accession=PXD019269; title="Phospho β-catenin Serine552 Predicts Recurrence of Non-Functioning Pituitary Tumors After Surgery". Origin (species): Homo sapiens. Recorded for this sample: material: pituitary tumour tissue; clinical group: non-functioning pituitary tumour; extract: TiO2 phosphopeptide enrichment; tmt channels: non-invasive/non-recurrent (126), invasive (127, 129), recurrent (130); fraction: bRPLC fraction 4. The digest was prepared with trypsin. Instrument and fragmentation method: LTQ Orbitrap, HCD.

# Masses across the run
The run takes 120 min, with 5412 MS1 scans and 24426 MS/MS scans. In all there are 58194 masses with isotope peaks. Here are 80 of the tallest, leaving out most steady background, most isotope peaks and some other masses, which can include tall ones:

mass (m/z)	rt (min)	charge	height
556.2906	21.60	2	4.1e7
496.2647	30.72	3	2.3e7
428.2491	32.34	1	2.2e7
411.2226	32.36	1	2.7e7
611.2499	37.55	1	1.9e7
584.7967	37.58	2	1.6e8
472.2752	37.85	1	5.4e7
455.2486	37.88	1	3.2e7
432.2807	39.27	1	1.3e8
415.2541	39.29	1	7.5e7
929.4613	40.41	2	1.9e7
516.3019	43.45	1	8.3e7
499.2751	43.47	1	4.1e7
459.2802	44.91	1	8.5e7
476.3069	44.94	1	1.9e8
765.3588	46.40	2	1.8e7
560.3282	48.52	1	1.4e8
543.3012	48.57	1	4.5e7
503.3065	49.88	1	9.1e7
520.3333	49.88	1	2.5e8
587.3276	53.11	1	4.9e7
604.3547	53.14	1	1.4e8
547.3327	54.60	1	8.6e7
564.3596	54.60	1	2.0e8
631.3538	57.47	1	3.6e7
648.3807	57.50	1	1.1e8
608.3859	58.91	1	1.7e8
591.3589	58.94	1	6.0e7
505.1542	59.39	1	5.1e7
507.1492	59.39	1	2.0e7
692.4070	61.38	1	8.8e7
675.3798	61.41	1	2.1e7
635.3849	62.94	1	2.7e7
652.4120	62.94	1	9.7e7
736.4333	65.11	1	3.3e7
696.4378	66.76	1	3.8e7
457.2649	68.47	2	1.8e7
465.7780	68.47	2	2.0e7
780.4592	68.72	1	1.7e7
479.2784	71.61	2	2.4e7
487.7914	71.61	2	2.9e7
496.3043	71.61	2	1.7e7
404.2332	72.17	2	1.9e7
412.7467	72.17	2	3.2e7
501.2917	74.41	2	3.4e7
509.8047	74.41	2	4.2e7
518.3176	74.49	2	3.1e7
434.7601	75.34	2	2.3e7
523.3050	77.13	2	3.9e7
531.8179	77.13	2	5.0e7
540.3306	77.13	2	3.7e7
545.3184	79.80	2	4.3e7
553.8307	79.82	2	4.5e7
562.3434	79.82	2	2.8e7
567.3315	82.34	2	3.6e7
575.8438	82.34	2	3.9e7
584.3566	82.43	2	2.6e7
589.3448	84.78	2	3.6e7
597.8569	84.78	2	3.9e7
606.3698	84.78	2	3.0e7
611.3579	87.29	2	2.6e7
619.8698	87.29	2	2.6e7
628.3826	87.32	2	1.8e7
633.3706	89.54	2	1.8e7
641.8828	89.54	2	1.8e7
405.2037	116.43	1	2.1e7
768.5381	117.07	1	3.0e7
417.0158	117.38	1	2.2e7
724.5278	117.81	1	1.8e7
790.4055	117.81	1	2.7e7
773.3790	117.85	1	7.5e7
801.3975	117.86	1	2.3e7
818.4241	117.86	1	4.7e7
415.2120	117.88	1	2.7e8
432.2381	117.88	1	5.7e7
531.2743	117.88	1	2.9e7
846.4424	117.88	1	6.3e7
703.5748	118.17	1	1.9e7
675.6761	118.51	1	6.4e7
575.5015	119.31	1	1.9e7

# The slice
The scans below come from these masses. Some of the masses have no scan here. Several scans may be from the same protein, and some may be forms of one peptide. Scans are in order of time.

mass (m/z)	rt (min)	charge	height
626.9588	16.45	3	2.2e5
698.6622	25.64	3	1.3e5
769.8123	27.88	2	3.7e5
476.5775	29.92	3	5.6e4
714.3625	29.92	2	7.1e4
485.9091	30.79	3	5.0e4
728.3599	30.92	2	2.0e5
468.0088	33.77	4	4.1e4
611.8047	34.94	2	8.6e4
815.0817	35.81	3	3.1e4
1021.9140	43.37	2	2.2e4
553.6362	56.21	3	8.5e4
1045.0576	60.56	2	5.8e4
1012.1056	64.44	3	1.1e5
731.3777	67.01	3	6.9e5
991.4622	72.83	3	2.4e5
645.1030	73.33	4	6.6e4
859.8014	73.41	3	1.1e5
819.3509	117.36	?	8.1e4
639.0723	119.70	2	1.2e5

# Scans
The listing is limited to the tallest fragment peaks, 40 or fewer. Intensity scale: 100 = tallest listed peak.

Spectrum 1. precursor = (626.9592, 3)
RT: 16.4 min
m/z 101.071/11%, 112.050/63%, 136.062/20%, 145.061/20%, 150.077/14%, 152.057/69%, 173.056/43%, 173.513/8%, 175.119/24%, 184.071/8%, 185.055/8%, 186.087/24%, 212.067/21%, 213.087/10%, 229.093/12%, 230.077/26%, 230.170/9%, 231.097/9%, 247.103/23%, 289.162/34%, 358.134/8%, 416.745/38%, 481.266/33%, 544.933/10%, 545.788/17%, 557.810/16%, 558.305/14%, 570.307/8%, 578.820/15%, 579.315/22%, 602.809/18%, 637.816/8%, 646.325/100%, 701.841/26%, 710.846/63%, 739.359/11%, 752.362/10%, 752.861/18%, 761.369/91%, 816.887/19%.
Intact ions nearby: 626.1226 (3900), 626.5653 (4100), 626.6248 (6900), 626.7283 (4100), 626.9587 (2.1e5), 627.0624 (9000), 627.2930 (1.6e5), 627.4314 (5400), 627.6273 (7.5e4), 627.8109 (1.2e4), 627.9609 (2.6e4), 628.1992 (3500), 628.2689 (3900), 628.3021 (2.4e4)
Proposed peptide: DGGQTESNEEGK[TMT6plex]ENR [near certain]
From: Ubiquitin-associated protein 2-like (UBAP2L, Q14157)
Ion assignments:
ion	m/z
Imm-Q	101.071
a2	145.061
b2	173.056
y1	175.119
GQ internal	186.087
b3-H2O	212.067
TE-H2O internal	213.087
b3	230.077
tag ion	230.170
TE internal	231.097
y2	289.162
b4	358.134
y5^2	416.745
y6^2	481.266
y7^2	545.788
y8^2	602.809
y9-NH3^2	637.816
y9^2	646.325
y10-H2O^2	701.841
y10^2	710.846
y11-H2O^2	752.362
y11-NH3^2	752.861
y11^2	761.369
y12-NH3^2	816.887

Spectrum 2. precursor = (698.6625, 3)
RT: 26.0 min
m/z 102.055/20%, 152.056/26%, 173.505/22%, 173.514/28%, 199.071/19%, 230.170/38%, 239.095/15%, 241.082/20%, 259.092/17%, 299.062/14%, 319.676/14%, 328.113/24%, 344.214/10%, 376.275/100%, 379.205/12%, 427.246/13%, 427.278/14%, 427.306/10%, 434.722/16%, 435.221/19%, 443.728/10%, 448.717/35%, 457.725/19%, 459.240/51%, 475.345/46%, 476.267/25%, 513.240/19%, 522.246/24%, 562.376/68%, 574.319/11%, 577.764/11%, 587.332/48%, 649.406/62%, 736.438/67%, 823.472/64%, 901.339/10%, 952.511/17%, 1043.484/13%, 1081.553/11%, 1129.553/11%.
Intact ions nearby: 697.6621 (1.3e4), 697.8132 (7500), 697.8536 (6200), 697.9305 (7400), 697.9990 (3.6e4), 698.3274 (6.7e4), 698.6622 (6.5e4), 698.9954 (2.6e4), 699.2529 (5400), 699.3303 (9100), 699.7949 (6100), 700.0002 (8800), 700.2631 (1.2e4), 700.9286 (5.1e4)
Proposed peptide: no confident match

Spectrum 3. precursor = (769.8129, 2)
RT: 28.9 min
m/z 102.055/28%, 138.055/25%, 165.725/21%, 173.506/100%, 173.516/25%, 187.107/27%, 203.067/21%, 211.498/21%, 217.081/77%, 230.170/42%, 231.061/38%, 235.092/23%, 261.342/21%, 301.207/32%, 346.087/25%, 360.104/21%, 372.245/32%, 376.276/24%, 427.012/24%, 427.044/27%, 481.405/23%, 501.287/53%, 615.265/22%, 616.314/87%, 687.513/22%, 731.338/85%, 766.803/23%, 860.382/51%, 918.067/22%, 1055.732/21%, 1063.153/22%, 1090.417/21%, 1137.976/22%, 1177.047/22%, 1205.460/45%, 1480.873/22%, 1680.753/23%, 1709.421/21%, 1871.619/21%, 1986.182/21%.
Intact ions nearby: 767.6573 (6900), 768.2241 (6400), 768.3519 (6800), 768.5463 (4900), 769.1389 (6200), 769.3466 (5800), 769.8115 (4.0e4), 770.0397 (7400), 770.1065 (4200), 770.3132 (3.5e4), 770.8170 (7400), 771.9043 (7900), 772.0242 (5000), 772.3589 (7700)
Proposed peptide: [TMT6plex]-AAEDDEDDDVDT [near certain]
From: Prothymosin alpha (PTMA, P06454)
Ion assignments:
ion	m/z
y1-H2O	102.055
DD-CO internal	203.067
y2-H2O	217.081
tag ion	230.170
DD internal	231.061
y2	235.092
b1	301.207
DDD internal	346.087
EDD internal	360.104
b2	372.245
b3	501.287
b4	616.314
b5	731.338
b6	860.382
b9	1205.460

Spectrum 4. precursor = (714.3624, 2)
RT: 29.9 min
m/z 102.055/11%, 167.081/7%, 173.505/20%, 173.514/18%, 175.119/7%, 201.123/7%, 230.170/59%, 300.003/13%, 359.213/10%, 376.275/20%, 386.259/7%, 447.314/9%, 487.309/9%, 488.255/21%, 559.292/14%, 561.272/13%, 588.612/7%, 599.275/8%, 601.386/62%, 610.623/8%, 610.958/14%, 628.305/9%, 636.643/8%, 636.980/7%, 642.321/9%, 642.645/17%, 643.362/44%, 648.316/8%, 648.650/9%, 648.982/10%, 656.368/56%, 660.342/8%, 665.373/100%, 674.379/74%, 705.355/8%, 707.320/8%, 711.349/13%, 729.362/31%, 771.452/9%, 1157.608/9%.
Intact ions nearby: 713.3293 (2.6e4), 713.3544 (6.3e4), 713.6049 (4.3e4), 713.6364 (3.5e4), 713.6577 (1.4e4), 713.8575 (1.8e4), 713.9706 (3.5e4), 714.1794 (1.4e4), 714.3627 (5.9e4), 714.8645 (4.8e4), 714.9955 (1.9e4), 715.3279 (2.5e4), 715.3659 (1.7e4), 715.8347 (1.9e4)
Proposed peptide: [TMT6plex]-EEATS[Phospho]PGAK[TMT6plex] [near certain]
From: Transcription factor 20 (TCF20, Q9UGU0)
Ion assignments:
ion	m/z
Imm-E	102.055
tag ion	230.170
b1	359.213
y1	376.275
y2	447.314
y3-NH3	487.309
b2	488.255
b3	559.292
y4	601.386
b4	660.342
precursor-H3PO4^2	665.373
precursor-H2O^2	705.355
b5-H3PO4	729.362
y6-H3PO4	771.452

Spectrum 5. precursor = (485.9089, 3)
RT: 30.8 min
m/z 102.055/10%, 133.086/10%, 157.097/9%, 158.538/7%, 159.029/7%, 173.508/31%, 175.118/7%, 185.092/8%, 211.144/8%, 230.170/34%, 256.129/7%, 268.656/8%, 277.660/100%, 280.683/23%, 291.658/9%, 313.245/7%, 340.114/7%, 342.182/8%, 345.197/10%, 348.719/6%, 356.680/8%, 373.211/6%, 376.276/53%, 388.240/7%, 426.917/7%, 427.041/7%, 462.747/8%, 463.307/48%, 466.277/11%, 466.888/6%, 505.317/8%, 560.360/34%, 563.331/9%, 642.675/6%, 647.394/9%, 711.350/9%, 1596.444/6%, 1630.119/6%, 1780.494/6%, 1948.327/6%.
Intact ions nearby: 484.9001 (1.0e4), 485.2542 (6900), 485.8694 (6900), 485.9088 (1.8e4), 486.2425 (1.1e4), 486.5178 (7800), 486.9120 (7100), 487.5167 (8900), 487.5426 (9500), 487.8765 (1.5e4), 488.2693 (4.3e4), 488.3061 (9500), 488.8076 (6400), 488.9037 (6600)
Proposed peptide: [TMT6plex]-DAS[Phospho]PESPSK[TMT6plex] [near certain]
From: Neuroendocrine secretory protein 55 (GNAS, O95467)
Ion assignments:
ion	m/z
Imm-E	102.055
tag ion	230.170
y3^2	280.683
b1	345.197
y1	376.276
a2	388.240
y2	463.307
y3	560.360
y4	647.394
b5-H3PO4	711.350

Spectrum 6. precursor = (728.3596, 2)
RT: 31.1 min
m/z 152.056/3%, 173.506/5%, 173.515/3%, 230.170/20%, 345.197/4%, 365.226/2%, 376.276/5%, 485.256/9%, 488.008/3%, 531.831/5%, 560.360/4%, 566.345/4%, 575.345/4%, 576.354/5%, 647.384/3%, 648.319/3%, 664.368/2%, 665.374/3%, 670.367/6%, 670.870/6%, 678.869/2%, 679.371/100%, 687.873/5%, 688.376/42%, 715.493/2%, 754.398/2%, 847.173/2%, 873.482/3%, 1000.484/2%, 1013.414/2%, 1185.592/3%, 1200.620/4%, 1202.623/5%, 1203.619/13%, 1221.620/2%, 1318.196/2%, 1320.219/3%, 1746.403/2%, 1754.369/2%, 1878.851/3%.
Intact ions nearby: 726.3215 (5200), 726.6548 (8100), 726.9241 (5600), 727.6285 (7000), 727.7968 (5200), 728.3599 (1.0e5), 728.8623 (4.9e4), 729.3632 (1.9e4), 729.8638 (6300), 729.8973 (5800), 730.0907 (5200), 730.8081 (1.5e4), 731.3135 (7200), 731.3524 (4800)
The same neutral mass as scan 5, in a different charge state and at about the same time. Recurring here: that scan's b1, y1 and y3.
Proposed peptide: [TMT6plex]-DAS[Phospho]PESPSK[TMT6plex] [near certain]
From: Neuroendocrine secretory protein 55 (GNAS, O95467)
Ion assignments:
ion	m/z
tag ion	230.170
b1	345.197
y1	376.276
b3-H3PO4	485.256
y3	560.360
precursor-H3PO4^2	679.371
y6	873.482

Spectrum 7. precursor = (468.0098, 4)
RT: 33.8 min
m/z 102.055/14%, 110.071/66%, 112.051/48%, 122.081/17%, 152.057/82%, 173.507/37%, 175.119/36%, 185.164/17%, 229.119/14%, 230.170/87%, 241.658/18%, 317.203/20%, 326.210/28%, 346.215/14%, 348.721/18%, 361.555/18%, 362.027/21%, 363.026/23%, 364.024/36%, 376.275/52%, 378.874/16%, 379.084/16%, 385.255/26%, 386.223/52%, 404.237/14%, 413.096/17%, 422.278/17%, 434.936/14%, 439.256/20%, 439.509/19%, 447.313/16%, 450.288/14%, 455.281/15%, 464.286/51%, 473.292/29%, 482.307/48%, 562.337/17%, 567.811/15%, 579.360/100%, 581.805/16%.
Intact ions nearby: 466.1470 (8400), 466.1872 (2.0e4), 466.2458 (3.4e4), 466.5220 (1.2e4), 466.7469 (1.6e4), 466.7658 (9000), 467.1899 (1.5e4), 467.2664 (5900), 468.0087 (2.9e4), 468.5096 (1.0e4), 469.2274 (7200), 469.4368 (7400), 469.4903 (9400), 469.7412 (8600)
Proposed peptide: [TMT6plex]-SSPS[Phospho]K[TMT6plex]HQPPPIR [toss-up]; alternatively [TMT6plex]-SS[Phospho]PSK[TMT6plex]HQPPPIR [toss-up]
The fragments leave the site open.
From: Dihydropyrimidinase-related protein 1 (CRMP1, Q14194)
Ion assignments (best match):
ion	m/z
Imm-H	110.071
y1	175.119
tag ion	230.170
y4^2	241.658
b1	317.203
y3	385.255
b2-H2O	386.223
b2	404.237
b5-H3PO4^2	464.286
a3	473.292
y4	482.307
y5-NH3	562.337
y5	579.360
b6^2	581.805

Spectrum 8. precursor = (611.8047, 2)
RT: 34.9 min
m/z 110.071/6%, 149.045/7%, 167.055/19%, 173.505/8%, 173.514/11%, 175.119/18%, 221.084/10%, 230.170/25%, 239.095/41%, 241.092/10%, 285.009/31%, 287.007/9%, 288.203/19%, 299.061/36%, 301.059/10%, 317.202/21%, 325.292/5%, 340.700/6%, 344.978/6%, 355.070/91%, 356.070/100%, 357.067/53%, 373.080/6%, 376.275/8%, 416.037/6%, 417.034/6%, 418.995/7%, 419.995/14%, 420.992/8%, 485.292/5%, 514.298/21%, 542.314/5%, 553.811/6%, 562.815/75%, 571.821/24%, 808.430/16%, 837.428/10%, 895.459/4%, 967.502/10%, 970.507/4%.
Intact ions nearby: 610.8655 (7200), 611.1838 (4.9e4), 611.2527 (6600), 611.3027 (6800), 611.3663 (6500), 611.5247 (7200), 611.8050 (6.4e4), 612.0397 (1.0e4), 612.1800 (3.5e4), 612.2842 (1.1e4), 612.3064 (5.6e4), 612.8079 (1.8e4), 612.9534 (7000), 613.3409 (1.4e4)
Proposed peptide: [TMT6plex]-SPAGS[Phospho]PELR [near certain]
From: Chromosome alignment-maintaining phosphoprotein 1 (CHAMP1, Q96JM3)
Ion assignments:
ion	m/z
y1	175.119
tag ion	230.170
y2	288.203
b1	317.202
b3	485.292
y4	514.298
b4	542.314
precursor-H3PO4^2	562.815
y8-H3PO4	808.430
b7-H3PO4	837.428

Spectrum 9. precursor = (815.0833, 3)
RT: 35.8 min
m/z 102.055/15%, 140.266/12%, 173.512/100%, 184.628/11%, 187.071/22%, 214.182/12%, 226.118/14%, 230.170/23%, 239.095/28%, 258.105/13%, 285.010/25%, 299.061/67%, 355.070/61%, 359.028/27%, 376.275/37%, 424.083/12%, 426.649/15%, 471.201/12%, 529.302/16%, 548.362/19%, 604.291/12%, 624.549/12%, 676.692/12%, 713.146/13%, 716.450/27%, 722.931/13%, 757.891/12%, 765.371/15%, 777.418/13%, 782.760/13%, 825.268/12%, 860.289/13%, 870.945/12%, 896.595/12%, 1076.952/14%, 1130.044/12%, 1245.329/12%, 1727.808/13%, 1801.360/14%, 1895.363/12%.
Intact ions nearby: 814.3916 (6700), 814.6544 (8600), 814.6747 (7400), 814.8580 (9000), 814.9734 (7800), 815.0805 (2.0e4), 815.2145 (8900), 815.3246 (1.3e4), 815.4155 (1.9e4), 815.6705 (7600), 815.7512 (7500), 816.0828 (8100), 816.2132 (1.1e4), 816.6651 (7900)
Proposed peptide: [TMT6plex]-K[TMT6plex]PEEDSSSNQS[Phospho]PAATK[TMT6plex] [toss-up]; alternatively [TMT6plex]-K[TMT6plex]PEEDSSS[Phospho]NQSPAATK[TMT6plex] [long shot]; alternatively [TMT6plex]-K[TMT6plex]PEEDS[Phospho]SSNQSPAATK[TMT6plex] [long shot]; alternatively [TMT6plex]-K[TMT6plex]PEEDSS[Phospho]SNQSPAATK[TMT6plex] [long shot]
The fragments leave the site open.
From: Reticulon-1 (RTN1, Q16799)
Ion assignments (best match):
ion	m/z
Imm-E	102.055
tag ion	230.170
y1	376.275
b5^2	529.302
y3	548.362
y5	716.450
b11	1727.808

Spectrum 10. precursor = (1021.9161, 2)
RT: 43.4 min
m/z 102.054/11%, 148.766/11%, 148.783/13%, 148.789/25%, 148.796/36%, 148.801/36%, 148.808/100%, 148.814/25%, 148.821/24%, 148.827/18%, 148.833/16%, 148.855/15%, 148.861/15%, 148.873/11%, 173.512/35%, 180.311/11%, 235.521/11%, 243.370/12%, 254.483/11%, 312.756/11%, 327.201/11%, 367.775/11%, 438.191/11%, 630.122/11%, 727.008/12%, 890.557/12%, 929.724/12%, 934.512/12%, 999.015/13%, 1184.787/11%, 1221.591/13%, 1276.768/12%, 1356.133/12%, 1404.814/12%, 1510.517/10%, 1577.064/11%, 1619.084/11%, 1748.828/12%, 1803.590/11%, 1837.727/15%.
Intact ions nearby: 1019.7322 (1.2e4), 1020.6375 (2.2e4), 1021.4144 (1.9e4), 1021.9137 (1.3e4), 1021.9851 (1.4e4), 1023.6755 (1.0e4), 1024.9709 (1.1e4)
Proposed peptide: unassigned

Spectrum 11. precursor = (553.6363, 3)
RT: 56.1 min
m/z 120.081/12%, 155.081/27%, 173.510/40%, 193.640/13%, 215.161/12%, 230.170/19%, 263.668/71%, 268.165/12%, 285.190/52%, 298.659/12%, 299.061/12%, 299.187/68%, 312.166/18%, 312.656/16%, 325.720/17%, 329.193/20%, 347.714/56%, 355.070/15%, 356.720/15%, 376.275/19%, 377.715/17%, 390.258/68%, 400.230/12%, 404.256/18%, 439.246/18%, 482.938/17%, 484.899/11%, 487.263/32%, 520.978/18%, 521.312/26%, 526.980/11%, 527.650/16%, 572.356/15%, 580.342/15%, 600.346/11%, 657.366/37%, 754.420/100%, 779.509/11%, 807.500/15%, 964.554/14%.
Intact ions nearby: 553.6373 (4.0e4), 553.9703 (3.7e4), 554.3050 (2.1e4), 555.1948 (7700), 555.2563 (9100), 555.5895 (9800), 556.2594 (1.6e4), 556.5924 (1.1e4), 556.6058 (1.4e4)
Proposed peptide: [TMT6plex]-RAS[Phospho]APLPGLSAPGR [near certain]
From: Heat shock protein beta-6 (HSPB6, O14558)
Ion assignments:
ion	m/z
PG internal	155.081
b1^2	193.640
tag ion	230.170
b3-H3PO4^2	263.668
LPG internal	268.165
b4-H3PO4^2	299.187
y3-NH3	312.166
b3^2	312.656
y3	329.193
b5-H3PO4^2	347.714
y8^2	377.715
y4	400.230
b6-H3PO4^2	404.256
y5	487.263
precursor-H3PO4^3	520.978
precursor-H3PO4^3 13C	521.312
y6	600.346
y7	657.366
y8	754.420
b6-H3PO4	807.500
y10	964.554

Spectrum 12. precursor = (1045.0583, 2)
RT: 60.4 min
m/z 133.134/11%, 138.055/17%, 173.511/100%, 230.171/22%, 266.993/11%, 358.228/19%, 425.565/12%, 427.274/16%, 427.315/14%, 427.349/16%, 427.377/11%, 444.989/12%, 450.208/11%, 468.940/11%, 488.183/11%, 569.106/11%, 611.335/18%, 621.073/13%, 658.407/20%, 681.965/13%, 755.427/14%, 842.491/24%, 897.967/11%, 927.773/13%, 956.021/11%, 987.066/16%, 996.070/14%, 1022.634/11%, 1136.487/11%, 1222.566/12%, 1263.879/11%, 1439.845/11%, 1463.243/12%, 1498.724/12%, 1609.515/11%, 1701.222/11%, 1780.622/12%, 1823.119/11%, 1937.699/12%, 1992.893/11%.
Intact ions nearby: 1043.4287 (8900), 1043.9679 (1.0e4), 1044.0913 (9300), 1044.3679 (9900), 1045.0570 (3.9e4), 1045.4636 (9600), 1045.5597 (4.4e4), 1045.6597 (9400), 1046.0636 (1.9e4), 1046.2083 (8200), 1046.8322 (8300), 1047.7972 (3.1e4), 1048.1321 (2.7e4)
Proposed peptide: [TMT6plex]-GAPSS[Phospho]PATGVLPSPQGK[TMT6plex] [likely]; alternatively [TMT6plex]-GAPS[Phospho]SPATGVLPSPQGK[TMT6plex] [long shot]; alternatively [TMT6plex]-GAPSSPAT[Phospho]GVLPSPQGK[TMT6plex] [long shot]
The fragments leave the site open.
From: Nucleoporin NUP188 (NUP188, Q5SRE5)
Ion assignments (best match):
ion	m/z
tag ion	230.171
b2	358.228
a3	427.274
b5-H3PO4	611.335
y4	658.407
y6	842.491
precursor-H3PO4^2	996.070

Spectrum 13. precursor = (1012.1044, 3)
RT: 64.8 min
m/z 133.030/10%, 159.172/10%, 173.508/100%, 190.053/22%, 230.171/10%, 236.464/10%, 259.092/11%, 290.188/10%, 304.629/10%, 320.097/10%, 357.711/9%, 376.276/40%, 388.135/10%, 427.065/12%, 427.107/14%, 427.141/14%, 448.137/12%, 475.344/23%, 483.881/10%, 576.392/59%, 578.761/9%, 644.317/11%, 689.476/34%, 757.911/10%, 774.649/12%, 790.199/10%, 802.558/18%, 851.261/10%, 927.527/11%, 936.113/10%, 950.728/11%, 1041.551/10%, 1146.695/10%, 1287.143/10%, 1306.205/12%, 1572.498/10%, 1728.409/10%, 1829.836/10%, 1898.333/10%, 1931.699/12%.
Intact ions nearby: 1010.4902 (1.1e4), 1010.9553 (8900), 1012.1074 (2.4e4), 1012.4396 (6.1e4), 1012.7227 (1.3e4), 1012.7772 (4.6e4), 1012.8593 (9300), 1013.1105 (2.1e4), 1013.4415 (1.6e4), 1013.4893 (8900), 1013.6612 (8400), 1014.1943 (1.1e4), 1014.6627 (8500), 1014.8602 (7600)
Proposed peptide: [Acetyl]-M[Oxidation]EEEGGS[Phospho]SGGAAGTSADGGDGGEQLLTVK[TMT6plex] [long shot]; alternatively [Acetyl]-M[Oxidation]EEEGGSS[Phospho]GGAAGTSADGGDGGEQLLTVK[TMT6plex] [long shot]; alternatively [Acetyl]-M[Oxidation]EEEGGSSGGAAGTS[Phospho]ADGGDGGEQLLTVK[TMT6plex] [long shot]; alternatively [Acetyl]-M[Oxidation]EEEGGSSGGAAGT[Phospho]SADGGDGGEQLLTVK[TMT6plex] [long shot]
The fragments leave the site open.
From: Ribosomal protein S6 kinase alpha-5 (RPS6KA5, O75582)
Ion assignments (best match):
ion	m/z
b1	190.053
tag ion	230.171
y1	376.276
EEE internal	388.135
b3	448.137
y2	475.344
y3	576.392
y4	689.476
y5	802.558

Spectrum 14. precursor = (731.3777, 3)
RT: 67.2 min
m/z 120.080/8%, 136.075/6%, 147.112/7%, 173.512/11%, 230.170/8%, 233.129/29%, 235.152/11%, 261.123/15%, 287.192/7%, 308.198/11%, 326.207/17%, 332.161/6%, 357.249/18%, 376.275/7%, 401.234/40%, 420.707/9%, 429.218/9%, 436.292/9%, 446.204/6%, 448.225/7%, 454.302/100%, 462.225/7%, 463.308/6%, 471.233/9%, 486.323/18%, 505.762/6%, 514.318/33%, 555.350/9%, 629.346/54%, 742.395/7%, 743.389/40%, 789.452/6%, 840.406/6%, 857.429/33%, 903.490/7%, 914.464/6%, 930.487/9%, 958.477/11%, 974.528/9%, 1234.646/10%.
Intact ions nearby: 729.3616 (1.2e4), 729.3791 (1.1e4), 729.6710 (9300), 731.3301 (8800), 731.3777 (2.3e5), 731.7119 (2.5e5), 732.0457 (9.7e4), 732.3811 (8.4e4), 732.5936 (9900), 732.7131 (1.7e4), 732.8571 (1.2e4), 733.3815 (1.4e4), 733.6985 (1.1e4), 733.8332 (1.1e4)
Proposed peptide: [TMT6plex]-GGYVTNHIYTWVDPQGR [likely]
From: Whirlin (WHRN, Q9P202), if the peptide is right
Ion assignments:
ion	m/z
Imm-Y	136.075
tag ion	230.170
b1	287.192
b2-H2O	326.207
y7-NH3^2	420.707
y7^2	429.218
b7-NH3^2	471.233
y7-NH3	840.406
y7	857.429
b9	1234.646

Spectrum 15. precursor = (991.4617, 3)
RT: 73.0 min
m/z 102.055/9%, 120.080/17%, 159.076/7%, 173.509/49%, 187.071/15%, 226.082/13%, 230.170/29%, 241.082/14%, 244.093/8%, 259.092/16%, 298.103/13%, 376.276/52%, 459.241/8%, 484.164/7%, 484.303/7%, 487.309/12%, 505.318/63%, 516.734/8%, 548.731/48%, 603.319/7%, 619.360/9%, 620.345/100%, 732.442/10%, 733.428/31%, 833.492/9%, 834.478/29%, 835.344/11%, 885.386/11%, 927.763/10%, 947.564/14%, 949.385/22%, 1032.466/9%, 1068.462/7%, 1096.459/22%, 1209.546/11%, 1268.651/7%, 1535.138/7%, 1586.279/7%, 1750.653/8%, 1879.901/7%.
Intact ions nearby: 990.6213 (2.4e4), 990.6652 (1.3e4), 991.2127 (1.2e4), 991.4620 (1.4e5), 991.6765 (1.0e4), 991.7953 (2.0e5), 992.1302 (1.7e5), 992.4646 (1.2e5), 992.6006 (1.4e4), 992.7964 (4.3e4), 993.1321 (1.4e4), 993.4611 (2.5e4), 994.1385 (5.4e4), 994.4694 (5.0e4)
Proposed peptide: [TMT6plex]-DNM[Oxidation]NDNFLEGEEENELTLN[Deamidated]EK[TMT6plex] [near certain]
From: Secretogranin-1 (CHGB, P05060)
Ion assignments:
ion	m/z
Imm-E	102.055
Imm-F	120.080
EG-CO internal	159.076
EG internal	187.071
EN-H2O internal	226.082
tag ion	230.170
EE-H2O internal	241.082
EN internal	244.093
EE internal	259.092
y1	376.276
b2	459.241
y2-H2O	487.309
y2	505.318
y3-NH3	603.319
y3	620.345
y4	733.428
y5	834.478
b5	835.344
b6-CH4SO	885.386
y6	947.564
b6	949.385
b7-CH4SO	1032.466
a7	1068.462
b7	1096.459
b8	1209.546

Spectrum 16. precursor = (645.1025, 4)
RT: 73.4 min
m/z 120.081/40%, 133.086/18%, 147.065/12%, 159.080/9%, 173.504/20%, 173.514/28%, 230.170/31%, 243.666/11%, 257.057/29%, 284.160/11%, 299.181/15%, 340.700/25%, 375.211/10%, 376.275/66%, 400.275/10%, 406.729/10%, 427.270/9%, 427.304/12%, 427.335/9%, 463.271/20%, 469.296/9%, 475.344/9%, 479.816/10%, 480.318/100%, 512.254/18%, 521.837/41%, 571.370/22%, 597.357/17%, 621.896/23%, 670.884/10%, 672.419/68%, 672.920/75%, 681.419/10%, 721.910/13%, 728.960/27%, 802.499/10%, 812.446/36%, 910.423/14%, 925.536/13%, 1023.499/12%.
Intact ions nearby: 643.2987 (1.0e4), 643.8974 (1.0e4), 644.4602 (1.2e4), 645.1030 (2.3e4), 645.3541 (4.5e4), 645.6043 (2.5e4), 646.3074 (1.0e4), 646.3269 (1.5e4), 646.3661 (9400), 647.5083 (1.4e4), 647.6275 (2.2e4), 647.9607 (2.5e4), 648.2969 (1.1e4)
Proposed peptide: [TMT6plex]-GIS[Phospho]QTNLITTVT[Phospho]PEK[TMT6plex]K[TMT6plex] [very likely]
From: Band 4.1-like protein 3 (EPB41L3, Q9Y2J2)
Ion assignments:
ion	m/z
tag ion	230.170
y1	376.275
b2	400.275
b3-H3PO4	469.296
y4^2	480.318
y5-H3PO4^2	521.837
y6-H3PO4^2	571.370
b4-H3PO4	597.357
y7-H3PO4^2	621.896
y7^2	670.884
y8-H3PO4^2	672.419
y8-H3PO4^2 13C	672.920
y9-H3PO4^2	728.960
b6-H3PO4	812.446
b6	910.423
b7-H3PO4	925.536
b7	1023.499

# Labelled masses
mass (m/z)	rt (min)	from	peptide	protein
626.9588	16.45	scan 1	DGGQTESNEEGK[TMT6plex]ENR	UBAP2L
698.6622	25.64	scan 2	unknown	-
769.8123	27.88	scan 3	[TMT6plex]-AAEDDEDDDVDT	PTMA
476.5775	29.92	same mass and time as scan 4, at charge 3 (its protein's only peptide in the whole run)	[TMT6plex]-EEATS[Phospho]PGAK[TMT6plex]	TCF20 (rests on one peptide)
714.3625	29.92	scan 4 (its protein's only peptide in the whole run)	[TMT6plex]-EEATS[Phospho]PGAK[TMT6plex]	TCF20 (rests on one peptide)
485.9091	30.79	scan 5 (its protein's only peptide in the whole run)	[TMT6plex]-DAS[Phospho]PESPSK[TMT6plex]	GNAS (rests on one peptide)
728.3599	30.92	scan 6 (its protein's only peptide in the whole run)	[TMT6plex]-DAS[Phospho]PESPSK[TMT6plex]	GNAS (rests on one peptide)
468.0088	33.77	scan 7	[TMT6plex]-SSPS[Phospho]K[TMT6plex]HQPPPIR (site uncertain)	CRMP1
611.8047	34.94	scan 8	[TMT6plex]-SPAGS[Phospho]PELR	CHAMP1
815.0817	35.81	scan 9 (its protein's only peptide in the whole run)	[TMT6plex]-K[TMT6plex]PEEDSSSNQS[Phospho]PAATK[TMT6plex] (site uncertain)	RTN1 (rests on one peptide)
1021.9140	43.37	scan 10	unknown	-
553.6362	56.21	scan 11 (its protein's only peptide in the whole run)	[TMT6plex]-RAS[Phospho]APLPGLSAPGR	HSPB6 (rests on one peptide)
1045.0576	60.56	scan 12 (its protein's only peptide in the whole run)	[TMT6plex]-GAPSS[Phospho]PATGVLPSPQGK[TMT6plex] (site uncertain)	NUP188 (rests on one peptide)
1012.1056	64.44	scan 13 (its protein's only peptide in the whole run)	[Acetyl]-M[Oxidation]EEEGGS[Phospho]SGGAAGTSADGGDGGEQLLTVK[TMT6plex] (site uncertain)	RPS6KA5 (rests on one peptide)
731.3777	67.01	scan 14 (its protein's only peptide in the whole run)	[TMT6plex]-GGYVTNHIYTWVDPQGR (uncertain)	WHRN, if the peptide is right (rests on one peptide)
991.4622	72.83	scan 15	[TMT6plex]-DNM[Oxidation]NDNFLEGEEENELTLN[Deamidated]EK[TMT6plex]	CHGB
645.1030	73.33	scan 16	[TMT6plex]-GIS[Phospho]QTNLITTVT[Phospho]PEK[TMT6plex]K[TMT6plex]	EPB41L3
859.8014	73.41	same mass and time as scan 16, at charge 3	[TMT6plex]-GIS[Phospho]QTNLITTVT[Phospho]PEK[TMT6plex]K[TMT6plex]	EPB41L3
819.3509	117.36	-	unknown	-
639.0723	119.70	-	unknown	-